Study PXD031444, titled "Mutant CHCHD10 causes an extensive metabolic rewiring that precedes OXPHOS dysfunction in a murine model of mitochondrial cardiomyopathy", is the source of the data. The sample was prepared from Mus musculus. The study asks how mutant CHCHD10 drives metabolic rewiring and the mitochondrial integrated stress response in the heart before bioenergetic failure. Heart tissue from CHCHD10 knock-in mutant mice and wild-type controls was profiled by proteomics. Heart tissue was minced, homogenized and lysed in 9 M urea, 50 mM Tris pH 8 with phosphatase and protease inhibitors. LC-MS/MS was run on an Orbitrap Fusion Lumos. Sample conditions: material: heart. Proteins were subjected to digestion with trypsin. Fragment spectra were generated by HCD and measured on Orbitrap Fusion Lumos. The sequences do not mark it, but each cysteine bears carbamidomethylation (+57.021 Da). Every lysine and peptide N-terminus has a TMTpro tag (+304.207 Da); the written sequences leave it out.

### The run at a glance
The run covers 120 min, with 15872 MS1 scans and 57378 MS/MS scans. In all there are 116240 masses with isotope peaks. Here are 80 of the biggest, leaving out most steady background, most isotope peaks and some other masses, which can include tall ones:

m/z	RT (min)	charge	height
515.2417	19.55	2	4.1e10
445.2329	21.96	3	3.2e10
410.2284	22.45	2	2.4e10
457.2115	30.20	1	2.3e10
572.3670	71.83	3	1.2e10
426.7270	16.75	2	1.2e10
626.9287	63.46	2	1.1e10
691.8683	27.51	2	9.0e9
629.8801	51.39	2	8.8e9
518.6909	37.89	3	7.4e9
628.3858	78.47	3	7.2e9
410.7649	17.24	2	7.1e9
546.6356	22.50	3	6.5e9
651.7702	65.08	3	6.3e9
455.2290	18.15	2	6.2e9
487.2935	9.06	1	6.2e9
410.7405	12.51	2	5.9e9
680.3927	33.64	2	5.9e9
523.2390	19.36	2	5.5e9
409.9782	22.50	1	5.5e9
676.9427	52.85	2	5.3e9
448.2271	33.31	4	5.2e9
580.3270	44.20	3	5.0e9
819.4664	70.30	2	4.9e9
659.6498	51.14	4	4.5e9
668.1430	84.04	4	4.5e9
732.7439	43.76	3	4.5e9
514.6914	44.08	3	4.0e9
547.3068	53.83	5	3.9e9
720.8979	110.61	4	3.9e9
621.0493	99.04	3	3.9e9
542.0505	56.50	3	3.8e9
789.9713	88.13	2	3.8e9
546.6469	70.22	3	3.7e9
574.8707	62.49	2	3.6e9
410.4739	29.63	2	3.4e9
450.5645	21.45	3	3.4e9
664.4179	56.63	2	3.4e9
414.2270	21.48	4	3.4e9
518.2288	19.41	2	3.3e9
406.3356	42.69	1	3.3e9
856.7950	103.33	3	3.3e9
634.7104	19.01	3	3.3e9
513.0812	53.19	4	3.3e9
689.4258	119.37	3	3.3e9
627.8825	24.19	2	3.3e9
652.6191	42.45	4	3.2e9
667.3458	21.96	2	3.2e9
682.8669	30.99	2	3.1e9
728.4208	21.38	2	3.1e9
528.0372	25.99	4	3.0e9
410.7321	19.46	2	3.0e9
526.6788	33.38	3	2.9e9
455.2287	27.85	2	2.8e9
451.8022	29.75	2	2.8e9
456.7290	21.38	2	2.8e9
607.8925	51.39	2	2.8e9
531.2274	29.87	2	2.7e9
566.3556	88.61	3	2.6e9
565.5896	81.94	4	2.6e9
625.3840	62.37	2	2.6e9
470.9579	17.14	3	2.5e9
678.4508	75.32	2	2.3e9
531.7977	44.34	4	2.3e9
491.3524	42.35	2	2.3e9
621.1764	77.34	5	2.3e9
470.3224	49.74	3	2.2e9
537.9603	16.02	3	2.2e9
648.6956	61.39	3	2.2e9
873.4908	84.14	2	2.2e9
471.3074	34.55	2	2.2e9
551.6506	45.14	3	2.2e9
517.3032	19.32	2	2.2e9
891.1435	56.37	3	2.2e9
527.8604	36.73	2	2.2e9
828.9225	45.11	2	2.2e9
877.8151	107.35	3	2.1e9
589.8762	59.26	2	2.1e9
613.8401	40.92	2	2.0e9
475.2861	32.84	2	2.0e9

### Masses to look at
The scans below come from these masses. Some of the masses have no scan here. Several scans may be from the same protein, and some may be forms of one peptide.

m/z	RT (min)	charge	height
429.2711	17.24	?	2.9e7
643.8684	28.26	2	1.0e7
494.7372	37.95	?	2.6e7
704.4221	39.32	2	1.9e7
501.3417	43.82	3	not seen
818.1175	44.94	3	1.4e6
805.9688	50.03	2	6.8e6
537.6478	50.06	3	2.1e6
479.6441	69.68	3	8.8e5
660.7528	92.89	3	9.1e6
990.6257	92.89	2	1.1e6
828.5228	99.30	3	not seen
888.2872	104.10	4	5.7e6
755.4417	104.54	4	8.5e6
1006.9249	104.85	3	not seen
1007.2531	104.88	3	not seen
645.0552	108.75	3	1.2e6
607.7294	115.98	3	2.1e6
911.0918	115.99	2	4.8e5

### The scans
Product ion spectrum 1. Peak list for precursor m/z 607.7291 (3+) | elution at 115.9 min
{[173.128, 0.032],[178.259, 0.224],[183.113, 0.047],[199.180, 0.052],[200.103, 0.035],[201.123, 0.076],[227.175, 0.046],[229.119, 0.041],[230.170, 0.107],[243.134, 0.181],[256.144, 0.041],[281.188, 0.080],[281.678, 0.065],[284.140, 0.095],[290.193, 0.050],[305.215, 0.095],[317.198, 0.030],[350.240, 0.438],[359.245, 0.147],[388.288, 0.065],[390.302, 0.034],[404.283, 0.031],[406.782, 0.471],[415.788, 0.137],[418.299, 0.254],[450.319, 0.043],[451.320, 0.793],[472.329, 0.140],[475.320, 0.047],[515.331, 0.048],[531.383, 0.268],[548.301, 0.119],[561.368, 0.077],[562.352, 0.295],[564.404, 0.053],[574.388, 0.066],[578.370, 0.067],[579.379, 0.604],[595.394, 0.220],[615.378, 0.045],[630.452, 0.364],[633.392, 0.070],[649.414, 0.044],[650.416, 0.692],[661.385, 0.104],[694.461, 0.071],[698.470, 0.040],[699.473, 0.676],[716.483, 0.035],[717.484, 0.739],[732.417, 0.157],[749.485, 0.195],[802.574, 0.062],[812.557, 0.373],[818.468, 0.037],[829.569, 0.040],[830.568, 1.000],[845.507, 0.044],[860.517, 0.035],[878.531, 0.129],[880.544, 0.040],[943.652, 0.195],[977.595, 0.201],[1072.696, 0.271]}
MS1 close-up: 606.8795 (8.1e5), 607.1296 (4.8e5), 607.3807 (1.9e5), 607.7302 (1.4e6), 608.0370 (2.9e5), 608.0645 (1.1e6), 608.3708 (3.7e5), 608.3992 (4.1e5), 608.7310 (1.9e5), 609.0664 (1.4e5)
Interpreted peaks:
451.32 y1
579.38 y2
290.19 y2^2+
650.42 y3
749.49 y4
878.53 y5
418.30 b1
531.38 b2
630.45 b3
717.48 b4
830.57 b5
943.65 b6
1072.70 b7
561.37 y2-H2O
562.35 y2-NH3
281.68 y2-NH3^2+
633.39 y3-NH3
317.20 y3-NH3^2+
860.52 y5-H2O
699.47 b4-H2O
812.56 b5-H2O
390.30 a1
802.57 a5
173.13 internal-SL-CO
183.11 internal-SL-H2O
199.18 internal-LI-CO
200.10 internal-AQ
201.12 internal-SL
227.18 internal-LI
229.12 internal-EV
243.13 internal-IE
305.22 tag ion
Call: ILVSLIEVAQK
Reliability: 99%
From: Ubiquitin-associated domain-containing protein 1 (Ubac1, Q8VDI7)

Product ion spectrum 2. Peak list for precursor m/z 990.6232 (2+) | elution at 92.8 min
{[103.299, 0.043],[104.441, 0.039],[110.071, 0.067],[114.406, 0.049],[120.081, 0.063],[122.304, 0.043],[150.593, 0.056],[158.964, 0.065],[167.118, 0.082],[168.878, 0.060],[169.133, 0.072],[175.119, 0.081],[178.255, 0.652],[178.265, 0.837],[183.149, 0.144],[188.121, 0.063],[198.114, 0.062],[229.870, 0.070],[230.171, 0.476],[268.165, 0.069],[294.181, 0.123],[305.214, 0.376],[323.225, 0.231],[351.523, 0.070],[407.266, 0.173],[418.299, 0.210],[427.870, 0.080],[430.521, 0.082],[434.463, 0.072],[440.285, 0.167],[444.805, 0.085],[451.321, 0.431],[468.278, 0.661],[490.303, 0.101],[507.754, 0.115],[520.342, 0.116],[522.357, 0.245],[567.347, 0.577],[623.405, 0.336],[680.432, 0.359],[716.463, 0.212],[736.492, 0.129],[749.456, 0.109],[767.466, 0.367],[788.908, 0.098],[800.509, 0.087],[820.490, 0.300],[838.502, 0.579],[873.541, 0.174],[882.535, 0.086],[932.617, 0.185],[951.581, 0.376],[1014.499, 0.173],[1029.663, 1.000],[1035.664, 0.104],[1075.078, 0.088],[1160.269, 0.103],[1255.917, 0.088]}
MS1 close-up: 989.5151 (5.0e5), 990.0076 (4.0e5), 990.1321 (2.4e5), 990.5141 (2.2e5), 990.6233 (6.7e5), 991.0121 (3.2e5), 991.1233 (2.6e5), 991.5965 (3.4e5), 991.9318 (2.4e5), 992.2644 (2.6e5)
Interpreted peaks:
451.32 y1
522.36 y2
623.41 y3
736.49 y4
932.62 y6
1029.66 y7
468.28 b1
567.35 b2
680.43 b3
767.47 b4
838.50 b5
951.58 b6
749.46 b4-H2O
820.49 b5-H2O
440.29 a1
294.18 internal-PPV
407.27 internal-IPPV
305.21 tag ion
Call: YVISAIPPVLTAK
Reliability: 99%
From: Amine oxidase [flavin-containing] A (Maoa, Q64133)

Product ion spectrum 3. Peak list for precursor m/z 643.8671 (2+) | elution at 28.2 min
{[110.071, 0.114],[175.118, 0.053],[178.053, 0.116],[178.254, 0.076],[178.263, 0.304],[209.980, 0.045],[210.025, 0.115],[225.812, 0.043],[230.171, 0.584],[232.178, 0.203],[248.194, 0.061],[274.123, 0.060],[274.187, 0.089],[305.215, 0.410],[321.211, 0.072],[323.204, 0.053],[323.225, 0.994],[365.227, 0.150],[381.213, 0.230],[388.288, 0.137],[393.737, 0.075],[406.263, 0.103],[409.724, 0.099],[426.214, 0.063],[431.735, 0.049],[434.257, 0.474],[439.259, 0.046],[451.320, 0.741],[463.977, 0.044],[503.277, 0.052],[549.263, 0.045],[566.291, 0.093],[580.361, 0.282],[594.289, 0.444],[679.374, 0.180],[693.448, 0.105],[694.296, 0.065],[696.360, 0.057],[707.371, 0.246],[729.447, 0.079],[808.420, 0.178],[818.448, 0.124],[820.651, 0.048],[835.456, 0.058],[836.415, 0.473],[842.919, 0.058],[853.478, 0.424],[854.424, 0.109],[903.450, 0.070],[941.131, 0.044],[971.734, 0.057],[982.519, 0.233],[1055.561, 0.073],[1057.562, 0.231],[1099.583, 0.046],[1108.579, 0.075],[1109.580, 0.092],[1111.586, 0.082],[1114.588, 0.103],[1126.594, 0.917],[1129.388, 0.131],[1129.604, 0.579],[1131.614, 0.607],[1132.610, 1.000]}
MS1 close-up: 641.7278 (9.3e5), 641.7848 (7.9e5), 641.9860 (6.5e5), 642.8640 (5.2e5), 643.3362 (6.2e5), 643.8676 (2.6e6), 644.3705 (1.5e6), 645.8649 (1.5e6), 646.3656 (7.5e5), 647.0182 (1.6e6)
Interpreted peaks: no assignments
Call: no peptide assigned

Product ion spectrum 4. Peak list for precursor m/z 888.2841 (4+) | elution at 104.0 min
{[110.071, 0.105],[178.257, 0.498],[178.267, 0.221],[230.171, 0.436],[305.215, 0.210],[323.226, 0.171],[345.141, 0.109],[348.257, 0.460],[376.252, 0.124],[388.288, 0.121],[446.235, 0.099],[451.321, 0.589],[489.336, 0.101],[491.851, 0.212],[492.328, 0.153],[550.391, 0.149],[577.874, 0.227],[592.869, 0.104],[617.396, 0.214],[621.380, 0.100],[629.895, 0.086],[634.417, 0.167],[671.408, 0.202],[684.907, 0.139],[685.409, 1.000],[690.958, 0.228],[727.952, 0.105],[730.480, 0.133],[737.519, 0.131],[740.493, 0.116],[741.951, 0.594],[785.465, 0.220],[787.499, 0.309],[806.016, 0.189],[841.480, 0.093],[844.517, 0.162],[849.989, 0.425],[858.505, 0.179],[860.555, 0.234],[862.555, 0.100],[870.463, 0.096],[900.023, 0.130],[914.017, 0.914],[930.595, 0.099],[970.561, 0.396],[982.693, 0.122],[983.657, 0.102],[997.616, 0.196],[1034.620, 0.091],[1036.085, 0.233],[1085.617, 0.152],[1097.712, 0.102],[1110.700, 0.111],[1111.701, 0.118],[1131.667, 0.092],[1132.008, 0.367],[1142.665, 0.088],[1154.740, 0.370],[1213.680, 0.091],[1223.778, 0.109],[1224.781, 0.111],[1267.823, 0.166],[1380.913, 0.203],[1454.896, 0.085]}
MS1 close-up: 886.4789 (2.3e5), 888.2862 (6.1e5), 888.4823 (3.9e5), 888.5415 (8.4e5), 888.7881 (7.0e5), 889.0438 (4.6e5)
Interpreted peaks:
451.32 y1
550.39 y2
982.69 y3
491.85 y3^2+
1154.74 y5
577.87 y5^2+
1267.82 y6
634.42 y6^2+
1380.91 y7
690.96 y7^2+
740.49 y8^2+
806.02 y9^2+
862.56 y10^2+
1034.62 y13^2+
737.52 b1
983.66 b3
492.33 b3^2+
592.87 b6^2+
621.38 b7^2+
685.41 b8^2+
741.95 b9^2+
785.47 b10^2+
849.99 b11^2+
914.02 b12^2+
970.56 b13^2+
1036.09 b14^2+
1085.62 b15^2+
841.48 b11-NH3^2+
345.14 internal-SEQ
305.22 tag ion
Call: KFVGGSGQISEQIMVLLGDKVK
Reliability: 99%
From: Amine oxidase [flavin-containing] A (Maoa, Q64133)

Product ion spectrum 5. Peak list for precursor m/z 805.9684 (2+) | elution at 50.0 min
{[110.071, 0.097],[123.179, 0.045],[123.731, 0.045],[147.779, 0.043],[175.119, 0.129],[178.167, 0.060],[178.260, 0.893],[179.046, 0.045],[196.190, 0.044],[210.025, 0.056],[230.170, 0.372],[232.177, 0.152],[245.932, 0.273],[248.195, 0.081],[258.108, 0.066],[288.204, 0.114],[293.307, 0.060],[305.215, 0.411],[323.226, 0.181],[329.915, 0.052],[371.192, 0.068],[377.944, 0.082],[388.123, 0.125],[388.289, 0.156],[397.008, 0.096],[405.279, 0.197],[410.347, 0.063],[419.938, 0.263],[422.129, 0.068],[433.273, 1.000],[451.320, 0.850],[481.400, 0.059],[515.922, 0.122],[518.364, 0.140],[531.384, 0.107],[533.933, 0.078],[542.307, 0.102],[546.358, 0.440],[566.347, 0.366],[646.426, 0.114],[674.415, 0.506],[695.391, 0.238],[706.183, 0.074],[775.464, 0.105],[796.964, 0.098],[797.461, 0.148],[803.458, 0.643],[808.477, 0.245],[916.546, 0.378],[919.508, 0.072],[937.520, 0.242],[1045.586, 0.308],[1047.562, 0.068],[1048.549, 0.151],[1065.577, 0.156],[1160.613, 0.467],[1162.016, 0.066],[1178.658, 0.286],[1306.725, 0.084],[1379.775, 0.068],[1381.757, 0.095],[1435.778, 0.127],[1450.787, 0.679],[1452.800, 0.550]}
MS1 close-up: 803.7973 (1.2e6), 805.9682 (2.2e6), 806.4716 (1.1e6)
Interpreted peaks:
451.32 y1
566.35 y2
695.39 y3
808.48 y4
937.52 y5
1065.58 y6
1178.66 y7
433.27 b1
546.36 b2
674.42 b3
803.46 b4
916.55 b5
1045.59 b6
1160.61 b7
919.51 y5-H2O
1047.56 y6-H2O
1048.55 y6-NH3
405.28 a1
518.36 a2
646.43 a3
775.46 a4
796.96 precursor-H2O^2+
797.46 precursor-NH3^2+
258.11 internal-QE
371.19 internal-LQE
305.22 tag ion
Call: QLQELEDK
Reliability: 99%
From: Neurofilament light polypeptide (Nefl, P08551)

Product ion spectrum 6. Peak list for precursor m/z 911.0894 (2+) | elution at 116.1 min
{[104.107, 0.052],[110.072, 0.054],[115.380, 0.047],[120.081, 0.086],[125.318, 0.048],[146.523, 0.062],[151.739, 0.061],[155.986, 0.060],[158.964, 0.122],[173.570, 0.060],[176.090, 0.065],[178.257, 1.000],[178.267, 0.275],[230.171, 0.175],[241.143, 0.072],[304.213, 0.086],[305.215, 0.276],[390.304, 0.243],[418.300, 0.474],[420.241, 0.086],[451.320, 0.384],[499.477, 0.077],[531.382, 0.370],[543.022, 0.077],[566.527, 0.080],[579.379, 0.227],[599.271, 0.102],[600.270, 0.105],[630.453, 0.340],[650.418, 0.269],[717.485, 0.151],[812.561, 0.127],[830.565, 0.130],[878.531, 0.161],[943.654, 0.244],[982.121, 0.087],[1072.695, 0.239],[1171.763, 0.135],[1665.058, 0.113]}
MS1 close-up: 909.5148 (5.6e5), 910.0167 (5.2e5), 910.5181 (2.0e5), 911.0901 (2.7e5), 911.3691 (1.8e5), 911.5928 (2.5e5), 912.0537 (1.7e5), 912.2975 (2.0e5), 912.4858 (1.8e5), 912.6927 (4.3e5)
The same neutral mass as scan 1, at another charge and at about the same time. The peaks in common include that scan's b4, b5, b6, b7, y1, y2, y3 and y5.
Interpreted peaks:
451.32 y1
579.38 y2
650.42 y3
878.53 y5
418.30 b1
531.38 b2
630.45 b3
717.49 b4
830.57 b5
943.65 b6
1072.70 b7
1171.76 b8
812.56 b5-H2O
390.30 a1
305.22 tag ion
Call: ILVSLIEVAQK
Reliability: 99%
From: Ubiquitin-associated domain-containing protein 1 (Ubac1, Q8VDI7)

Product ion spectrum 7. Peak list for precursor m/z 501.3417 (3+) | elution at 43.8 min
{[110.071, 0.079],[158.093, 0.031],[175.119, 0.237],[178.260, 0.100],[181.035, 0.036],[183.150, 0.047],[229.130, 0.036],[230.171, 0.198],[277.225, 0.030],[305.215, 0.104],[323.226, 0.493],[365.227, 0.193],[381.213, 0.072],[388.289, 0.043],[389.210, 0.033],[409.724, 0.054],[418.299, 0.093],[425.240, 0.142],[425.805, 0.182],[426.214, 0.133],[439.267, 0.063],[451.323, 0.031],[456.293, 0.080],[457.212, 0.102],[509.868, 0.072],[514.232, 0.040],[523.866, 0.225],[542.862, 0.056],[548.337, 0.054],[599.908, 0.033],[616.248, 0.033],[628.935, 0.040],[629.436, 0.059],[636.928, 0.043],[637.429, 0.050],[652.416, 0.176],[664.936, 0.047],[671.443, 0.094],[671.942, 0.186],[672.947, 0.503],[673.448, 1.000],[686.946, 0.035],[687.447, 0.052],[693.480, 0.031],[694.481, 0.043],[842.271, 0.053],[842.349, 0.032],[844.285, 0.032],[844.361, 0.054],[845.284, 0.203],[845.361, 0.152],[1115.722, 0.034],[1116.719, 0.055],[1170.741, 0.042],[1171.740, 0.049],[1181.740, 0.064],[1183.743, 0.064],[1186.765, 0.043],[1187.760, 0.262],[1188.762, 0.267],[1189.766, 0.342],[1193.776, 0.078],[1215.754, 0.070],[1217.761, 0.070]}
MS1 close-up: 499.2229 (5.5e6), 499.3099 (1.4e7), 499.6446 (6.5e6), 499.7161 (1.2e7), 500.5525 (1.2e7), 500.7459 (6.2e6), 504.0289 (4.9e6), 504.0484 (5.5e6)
Interpreted peaks:
175.12 y1
456.29 y4
652.42 y6
542.86 y7^2+
418.30 b1
425.81 b2^2+
523.87 b4^2+
628.94 b6^2+
158.09 y1-NH3
229.13 y2-NH3
439.27 y4-NH3
305.22 tag ion
629.44 b6^2+ isotope
Call: LKPVPIAR
Reliability: 95%
From: Macrophage-capping protein (Capg, Q99LB4)

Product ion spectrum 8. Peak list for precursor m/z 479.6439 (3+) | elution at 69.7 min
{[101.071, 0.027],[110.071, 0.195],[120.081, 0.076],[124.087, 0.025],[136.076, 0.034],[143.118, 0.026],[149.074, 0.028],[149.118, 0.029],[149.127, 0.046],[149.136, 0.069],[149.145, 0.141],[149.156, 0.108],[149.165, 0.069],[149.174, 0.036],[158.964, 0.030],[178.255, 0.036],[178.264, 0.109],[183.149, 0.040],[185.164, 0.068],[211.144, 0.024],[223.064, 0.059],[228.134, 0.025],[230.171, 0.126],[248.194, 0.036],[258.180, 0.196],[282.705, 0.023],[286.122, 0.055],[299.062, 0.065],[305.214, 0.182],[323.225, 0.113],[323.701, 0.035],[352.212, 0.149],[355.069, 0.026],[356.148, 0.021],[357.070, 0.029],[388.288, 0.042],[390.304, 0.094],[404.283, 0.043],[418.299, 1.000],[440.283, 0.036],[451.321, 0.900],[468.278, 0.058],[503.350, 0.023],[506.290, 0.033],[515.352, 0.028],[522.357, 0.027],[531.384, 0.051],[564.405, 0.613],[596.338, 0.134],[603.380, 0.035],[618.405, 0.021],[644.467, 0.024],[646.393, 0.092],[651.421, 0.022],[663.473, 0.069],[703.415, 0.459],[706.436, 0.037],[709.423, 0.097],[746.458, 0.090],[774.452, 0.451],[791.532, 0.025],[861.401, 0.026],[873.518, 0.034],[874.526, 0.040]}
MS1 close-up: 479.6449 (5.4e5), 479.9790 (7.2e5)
Interpreted peaks:
451.32 y1
564.41 y2
282.71 y2^2+
663.47 y3
791.53 y5
418.30 b1
515.35 b2
646.39 b3
703.42 b4
774.45 b5
873.52 b6
390.30 a1
746.46 a5
228.13 internal-GAV
286.12 internal-PMG
305.21 tag ion
Call: LPMGAVIK
Reliability: 99%
From: Amine oxidase [flavin-containing] A (Maoa, Q64133)

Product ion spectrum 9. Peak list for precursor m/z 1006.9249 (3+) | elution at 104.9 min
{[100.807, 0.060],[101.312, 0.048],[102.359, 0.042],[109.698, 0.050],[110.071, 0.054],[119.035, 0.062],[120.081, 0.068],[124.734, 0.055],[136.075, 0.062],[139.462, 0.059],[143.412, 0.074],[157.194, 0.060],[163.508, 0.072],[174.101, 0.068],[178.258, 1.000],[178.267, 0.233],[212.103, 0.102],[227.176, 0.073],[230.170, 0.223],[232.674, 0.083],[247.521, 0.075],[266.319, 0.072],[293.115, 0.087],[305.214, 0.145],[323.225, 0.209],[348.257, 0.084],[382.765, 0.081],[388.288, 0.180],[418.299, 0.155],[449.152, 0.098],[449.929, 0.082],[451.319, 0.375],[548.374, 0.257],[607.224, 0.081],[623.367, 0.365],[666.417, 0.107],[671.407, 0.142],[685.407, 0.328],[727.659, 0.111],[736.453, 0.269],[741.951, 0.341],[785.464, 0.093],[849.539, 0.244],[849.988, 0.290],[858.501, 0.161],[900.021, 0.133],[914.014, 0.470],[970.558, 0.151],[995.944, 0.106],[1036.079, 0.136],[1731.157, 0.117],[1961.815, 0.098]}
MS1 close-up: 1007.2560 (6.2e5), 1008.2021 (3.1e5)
Against scan 4, the neutral mass is about 531.35 Da lighter. Recurring here: that scan's b8^2+, b9^2+, b10^2+, b11^2+, b12^2+, b13^2+, b14^2+ and y1. Moved by the same mass: scan 4's y6 to 736.45 (y4 here), y7 to 849.54 (y5 here).
Interpreted peaks:
451.32 y1
623.37 y3
736.45 y4
849.54 y5
685.41 b8^2+
741.95 b9^2+
785.46 b10^2+
849.99 b11^2+
914.01 b12^2+
970.56 b13^2+
1036.08 b14^2+
120.08 imm F
305.21 tag ion
Call: KFVGGSGQISEQIMVLLGDK
Reliability: 99%
From: Amine oxidase [flavin-containing] A (Maoa, Q64133)

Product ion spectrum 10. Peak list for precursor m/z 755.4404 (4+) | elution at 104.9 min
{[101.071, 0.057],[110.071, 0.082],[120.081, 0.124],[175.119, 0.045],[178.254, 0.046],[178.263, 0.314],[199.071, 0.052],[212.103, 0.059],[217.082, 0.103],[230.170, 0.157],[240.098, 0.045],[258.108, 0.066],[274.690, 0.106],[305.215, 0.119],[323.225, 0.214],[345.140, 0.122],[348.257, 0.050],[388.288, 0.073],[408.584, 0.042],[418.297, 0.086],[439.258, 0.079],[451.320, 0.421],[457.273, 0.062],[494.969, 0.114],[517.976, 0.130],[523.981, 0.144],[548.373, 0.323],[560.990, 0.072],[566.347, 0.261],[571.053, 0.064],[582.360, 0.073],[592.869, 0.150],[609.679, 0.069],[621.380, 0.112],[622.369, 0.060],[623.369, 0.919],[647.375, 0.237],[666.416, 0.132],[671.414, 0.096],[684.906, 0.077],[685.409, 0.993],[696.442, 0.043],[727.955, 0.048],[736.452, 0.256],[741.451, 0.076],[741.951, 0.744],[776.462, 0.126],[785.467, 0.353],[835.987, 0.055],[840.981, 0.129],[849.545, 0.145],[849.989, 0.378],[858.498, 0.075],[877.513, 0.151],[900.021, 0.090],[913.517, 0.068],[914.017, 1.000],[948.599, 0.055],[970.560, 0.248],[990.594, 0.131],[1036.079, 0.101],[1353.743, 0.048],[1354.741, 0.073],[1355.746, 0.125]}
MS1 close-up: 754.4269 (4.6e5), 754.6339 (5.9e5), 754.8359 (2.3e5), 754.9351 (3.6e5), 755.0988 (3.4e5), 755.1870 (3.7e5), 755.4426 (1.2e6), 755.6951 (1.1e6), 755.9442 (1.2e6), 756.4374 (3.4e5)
Same neutral mass as scan 9, at another charge and at about the same time. The peaks in common include scan 9's b11^2+, b12^2+, b13^2+, b14^2+, y1, y3, y4 and y5.
Interpreted peaks:
451.32 y1
566.35 y2
623.37 y3
736.45 y4
849.55 y5
948.60 y6
592.87 b6^2+
621.38 b7^2+
685.41 b8^2+
741.95 b9^2+
785.47 b10^2+
849.99 b11^2+
914.02 b12^2+
970.56 b13^2+
1036.08 b14^2+
776.46 b10-H2O^2+
840.98 b11-H2O^2+
199.07 internal-SE-H2O
217.08 internal-SE
240.10 internal-EQ-H2O
258.11 internal-EQ
345.14 internal-SEQ
101.07 imm Q
120.08 imm F
305.22 tag ion
Call: KFVGGSGQISEQIMVLLGDK
Reliability: 99%
From: Amine oxidase [flavin-containing] A (Maoa, Q64133)

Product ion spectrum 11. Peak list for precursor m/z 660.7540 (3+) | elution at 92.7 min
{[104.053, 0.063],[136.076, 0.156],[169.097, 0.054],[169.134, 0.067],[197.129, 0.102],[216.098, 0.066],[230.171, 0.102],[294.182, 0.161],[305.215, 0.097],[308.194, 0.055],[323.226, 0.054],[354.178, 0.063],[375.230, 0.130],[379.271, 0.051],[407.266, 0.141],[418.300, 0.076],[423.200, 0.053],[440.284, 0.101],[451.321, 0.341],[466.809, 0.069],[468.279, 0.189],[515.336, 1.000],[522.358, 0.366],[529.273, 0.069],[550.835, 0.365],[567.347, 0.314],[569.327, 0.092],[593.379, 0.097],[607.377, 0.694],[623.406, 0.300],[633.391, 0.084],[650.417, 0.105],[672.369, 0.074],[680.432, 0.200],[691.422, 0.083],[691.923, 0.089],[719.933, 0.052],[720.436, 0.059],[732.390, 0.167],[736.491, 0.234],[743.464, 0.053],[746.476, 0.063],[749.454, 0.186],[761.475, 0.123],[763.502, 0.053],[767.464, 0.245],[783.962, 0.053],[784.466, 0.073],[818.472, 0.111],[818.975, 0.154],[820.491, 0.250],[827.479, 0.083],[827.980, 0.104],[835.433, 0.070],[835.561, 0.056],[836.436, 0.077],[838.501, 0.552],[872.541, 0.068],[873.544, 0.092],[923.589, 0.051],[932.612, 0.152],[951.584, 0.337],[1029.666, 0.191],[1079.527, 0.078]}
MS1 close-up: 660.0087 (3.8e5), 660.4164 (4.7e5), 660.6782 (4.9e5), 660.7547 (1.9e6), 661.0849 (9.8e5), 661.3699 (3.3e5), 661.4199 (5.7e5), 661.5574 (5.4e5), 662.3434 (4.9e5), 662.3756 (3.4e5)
Same neutral mass as scan 2, at another charge and at about the same time. Shared peaks include scan 2's b5, b6, y1, y2, y3, y4, y6 and y7.
Interpreted peaks:
451.32 y1
522.36 y2
623.41 y3
736.49 y4
835.56 y5
932.61 y6
466.81 y6^2+
1029.67 y7
515.34 y7^2+
468.28 b1
567.35 b2
680.43 b3
767.46 b4
838.50 b5
951.58 b6
749.45 b4-H2O
820.49 b5-H2O
440.28 a1
923.59 a6
169.13 internal-PV-CO
197.13 internal-PV
294.18 internal-PPV
407.27 internal-IPPV
136.08 imm Y
305.22 tag ion
Call: YVISAIPPVLTAK
Reliability: 99%
From: Amine oxidase [flavin-containing] A (Maoa, Q64133)

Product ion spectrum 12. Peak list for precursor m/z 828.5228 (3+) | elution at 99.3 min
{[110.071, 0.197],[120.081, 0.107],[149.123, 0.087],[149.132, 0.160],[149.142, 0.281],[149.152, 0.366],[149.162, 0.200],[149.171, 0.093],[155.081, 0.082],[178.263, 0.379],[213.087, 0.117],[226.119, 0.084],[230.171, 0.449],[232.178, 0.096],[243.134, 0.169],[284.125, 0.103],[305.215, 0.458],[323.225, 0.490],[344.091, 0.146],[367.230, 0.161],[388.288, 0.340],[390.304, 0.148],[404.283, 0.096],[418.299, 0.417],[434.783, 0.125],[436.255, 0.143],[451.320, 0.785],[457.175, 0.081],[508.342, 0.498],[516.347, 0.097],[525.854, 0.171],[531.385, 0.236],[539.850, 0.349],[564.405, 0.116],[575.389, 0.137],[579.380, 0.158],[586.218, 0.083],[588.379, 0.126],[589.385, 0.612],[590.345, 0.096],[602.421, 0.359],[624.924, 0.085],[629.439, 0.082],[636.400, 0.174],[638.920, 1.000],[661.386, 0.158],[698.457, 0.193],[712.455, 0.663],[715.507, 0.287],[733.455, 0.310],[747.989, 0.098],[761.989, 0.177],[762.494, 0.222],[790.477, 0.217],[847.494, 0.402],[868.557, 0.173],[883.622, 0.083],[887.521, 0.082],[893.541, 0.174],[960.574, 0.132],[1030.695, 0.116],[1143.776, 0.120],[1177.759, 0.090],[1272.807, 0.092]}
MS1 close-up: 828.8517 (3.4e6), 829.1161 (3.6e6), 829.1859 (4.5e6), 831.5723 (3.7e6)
Interpreted peaks:
451.32 y1
883.62 y2
1030.70 y3
1143.78 y4
1272.81 y5
418.30 b1
531.39 b2
602.42 b3
715.51 b4
390.30 a1
120.08 imm F
305.22 tag ion
Call: LLALNPDAVELFKK
Reliability: 98%
From: Ubiquitin-associated domain-containing protein 1 (Ubac1, Q8VDI7)
Likely also present: MKPLVVFVLGGPGAGK (3+), giving y2 508.34, y3 579.38, y4 636.40, y5 733.46, y6 790.48, y7 847.49, b2 868.56, y8 960.57, b5 1177.76

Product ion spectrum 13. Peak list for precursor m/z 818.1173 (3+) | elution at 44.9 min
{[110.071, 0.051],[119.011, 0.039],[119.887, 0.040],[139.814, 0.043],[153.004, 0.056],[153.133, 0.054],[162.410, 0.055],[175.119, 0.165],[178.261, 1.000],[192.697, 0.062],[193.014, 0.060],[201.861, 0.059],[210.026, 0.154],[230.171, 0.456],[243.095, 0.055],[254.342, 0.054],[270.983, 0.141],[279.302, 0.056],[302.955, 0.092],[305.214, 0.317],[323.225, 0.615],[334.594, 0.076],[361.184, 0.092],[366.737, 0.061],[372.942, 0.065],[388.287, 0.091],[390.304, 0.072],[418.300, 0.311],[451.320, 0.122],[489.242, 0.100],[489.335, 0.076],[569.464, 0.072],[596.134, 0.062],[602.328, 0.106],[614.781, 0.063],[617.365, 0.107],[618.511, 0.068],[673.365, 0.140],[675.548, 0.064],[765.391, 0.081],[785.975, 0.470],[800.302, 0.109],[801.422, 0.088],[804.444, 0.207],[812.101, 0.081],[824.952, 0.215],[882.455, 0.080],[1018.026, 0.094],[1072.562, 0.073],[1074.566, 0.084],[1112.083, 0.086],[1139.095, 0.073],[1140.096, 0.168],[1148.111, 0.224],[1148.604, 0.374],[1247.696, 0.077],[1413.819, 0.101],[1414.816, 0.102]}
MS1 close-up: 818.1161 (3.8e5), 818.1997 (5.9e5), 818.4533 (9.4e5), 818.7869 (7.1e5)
Interpreted peaks:
175.12 y1
361.18 y3
489.24 y4
602.33 y5
673.37 y6
801.42 y7
617.37 y8^2+
824.95 y12^2+
1018.03 y16^2+
418.30 b1
489.34 b2
804.44 b5
1072.56 b8-H2O
390.30 a1
305.21 tag ion
Call: LAAEDATNEKQALQGER
Reliability: 99%
From: Neurofilament light polypeptide (Nefl, P08551)

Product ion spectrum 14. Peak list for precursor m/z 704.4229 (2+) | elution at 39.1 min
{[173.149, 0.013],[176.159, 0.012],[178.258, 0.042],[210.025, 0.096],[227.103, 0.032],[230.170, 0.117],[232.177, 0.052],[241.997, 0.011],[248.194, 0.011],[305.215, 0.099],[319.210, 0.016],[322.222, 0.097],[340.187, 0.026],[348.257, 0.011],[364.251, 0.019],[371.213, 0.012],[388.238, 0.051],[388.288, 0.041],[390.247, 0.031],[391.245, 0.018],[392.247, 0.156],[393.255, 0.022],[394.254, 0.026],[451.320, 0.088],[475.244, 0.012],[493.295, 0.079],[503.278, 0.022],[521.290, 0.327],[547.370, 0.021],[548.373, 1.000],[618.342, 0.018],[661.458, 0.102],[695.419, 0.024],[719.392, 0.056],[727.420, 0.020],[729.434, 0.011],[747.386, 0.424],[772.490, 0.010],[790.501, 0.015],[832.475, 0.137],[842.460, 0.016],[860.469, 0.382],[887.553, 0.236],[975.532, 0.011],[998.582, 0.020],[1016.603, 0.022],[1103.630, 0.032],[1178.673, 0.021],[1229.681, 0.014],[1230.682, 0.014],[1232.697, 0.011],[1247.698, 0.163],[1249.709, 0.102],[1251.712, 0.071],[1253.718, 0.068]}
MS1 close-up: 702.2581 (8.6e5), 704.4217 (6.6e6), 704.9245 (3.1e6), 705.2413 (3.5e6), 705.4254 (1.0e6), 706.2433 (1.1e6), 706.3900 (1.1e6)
Interpreted peaks:
451.32 y1
548.37 y2
790.50 y4
887.55 y5
1016.60 y6
392.25 b1
521.29 b2
618.34 b3
860.47 b5
772.49 y4-H2O
998.58 y6-H2O
503.28 b2-H2O
842.46 b5-H2O
364.25 a1
493.30 a2
832.48 a5
695.42 precursor-H2O^2+
227.10 internal-EP
340.19 internal-EPL
305.22 tag ion
Call: SEPLEPK
Reliability: 60%
Other possibilities: SELPEPK (confidence 10%); another sequence or form (confidence 30%)
Two adjacent residues could be the other way round.

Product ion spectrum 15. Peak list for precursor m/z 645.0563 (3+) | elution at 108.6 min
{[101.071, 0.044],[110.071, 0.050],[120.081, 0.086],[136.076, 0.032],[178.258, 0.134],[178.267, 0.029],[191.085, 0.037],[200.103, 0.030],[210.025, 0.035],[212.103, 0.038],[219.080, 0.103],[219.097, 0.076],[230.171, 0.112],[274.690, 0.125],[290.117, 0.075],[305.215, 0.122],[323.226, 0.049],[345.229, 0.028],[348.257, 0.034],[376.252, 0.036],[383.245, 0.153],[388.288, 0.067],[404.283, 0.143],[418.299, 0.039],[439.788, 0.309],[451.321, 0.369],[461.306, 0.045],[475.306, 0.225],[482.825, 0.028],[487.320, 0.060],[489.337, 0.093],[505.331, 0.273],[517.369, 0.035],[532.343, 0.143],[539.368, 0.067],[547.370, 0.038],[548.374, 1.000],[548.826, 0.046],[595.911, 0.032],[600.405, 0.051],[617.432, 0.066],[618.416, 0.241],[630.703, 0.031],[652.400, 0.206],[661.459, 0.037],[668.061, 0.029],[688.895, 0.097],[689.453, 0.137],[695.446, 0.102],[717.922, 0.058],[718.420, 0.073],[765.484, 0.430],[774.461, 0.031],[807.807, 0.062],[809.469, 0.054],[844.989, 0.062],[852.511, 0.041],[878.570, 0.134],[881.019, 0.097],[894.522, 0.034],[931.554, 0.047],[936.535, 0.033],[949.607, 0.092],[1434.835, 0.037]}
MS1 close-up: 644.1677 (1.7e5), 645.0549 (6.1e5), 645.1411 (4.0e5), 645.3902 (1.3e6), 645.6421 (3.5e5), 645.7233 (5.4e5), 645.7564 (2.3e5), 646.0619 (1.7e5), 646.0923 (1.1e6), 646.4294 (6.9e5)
Interpreted peaks:
451.32 y1
548.37 y2
274.69 y2^2+
695.45 y3
376.25 b1
489.34 b2
652.40 b3
765.48 b4
878.57 b5
949.61 b6
348.26 a1
191.09 internal-AM(+15.99)-CO
219.08 internal-AM(+15.99)
290.12 internal-AM(+15.99)A
120.08 imm F
136.08 imm Y
305.22 tag ion
Call: AIYLLAM(+15.99)AAFPK
Reliability: 99%
From: Cytochrome c oxidase subunit 7A2, mitochondrial (Cox7a2, P48771)

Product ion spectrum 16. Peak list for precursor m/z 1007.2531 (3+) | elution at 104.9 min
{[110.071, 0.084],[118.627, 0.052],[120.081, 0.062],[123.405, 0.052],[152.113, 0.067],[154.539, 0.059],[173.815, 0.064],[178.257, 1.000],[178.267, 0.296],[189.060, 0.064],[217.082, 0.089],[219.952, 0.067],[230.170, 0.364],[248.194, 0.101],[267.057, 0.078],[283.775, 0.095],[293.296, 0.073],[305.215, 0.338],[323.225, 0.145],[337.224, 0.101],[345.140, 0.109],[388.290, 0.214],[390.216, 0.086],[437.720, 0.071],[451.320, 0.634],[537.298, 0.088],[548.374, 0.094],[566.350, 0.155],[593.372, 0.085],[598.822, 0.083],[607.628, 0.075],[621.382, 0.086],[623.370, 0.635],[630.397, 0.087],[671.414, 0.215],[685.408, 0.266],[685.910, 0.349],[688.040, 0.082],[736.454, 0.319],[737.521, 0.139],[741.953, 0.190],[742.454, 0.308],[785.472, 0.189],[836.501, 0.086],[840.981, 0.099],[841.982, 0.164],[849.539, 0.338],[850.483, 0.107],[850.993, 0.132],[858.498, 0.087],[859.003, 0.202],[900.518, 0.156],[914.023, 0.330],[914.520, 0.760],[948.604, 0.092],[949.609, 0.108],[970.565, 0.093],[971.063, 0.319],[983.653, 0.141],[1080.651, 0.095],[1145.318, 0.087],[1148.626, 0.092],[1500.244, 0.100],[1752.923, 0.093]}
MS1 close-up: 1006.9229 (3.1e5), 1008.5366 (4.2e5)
Interpreted peaks:
451.32 y1
566.35 y2
623.37 y3
736.45 y4
849.54 y5
948.60 y6
737.52 b1
983.65 b3
621.38 b7^2+
685.41 b8^2+
741.95 b9^2+
785.47 b10^2+
914.02 b12^2+
970.57 b13^2+
840.98 b11-H2O^2+
345.14 internal-SEQ
120.08 imm F
305.22 tag ion
685.91 b8^2+ isotope
742.45 b9^2+ isotope
914.52 b12^2+ isotope
949.61 y6 isotope
971.06 b13^2+ isotope
Call: KFVGGSGQISEQIMVLLGDK at M+1
Reliability: 65%
Other possibilities: KFVGGSGQISEQ(+0.98)IMVLLGDK (confidence 10%); another sequence or form (confidence 25%)
From: Amine oxidase [flavin-containing] A (Maoa, Q64133), if the peptide is right

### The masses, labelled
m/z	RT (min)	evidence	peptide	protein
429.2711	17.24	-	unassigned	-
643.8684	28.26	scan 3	unassigned	-
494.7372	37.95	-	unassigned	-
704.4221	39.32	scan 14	SEPLEPK (uncertain)	-
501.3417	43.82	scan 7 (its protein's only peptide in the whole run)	LKPVPIAR	Capg (rests on one peptide)
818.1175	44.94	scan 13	LAAEDATNEKQALQGER	Nefl
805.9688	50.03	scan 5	QLQELEDK	Nefl
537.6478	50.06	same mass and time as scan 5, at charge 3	QLQELEDK	Nefl
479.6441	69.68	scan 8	LPMGAVIK	Maoa
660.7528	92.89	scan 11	YVISAIPPVLTAK	Maoa
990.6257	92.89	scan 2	YVISAIPPVLTAK	Maoa
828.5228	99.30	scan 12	LLALNPDAVELFKK	Ubac1
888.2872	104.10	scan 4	KFVGGSGQISEQIMVLLGDKVK	Maoa
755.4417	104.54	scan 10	KFVGGSGQISEQIMVLLGDK	Maoa
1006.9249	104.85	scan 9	KFVGGSGQISEQIMVLLGDK	Maoa
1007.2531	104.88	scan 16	KFVGGSGQISEQIMVLLGDK at M+1 (uncertain)	Maoa, if the peptide is right
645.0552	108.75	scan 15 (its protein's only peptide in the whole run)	AIYLLAM(+15.99)AAFPK	Cox7a2 (rests on one peptide)
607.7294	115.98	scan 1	ILVSLIEVAQK	Ubac1
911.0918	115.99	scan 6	ILVSLIEVAQK	Ubac1

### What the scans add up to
- Scans 1, 6 and 12: 2 peptides of Ubiquitin-associated domain-containing protein 1 (Ubac1, Q8VDI7). These scans cover residues 155-179 of its 409 residues.
- Scans 2, 4, 8, 9, 10 and 11: 4 peptides of Amine oxidase [flavin-containing] A (Maoa, Q64133). These scans cover residues 218-239, 268-280 and 298-305 of its 526 residues. Scan 16 may belong here too.
- Scans 5 and 13: 2 peptides of Neurofilament light polypeptide (Nefl, P08551). These scans cover residues 148-164 and 333-340 of its 543 residues.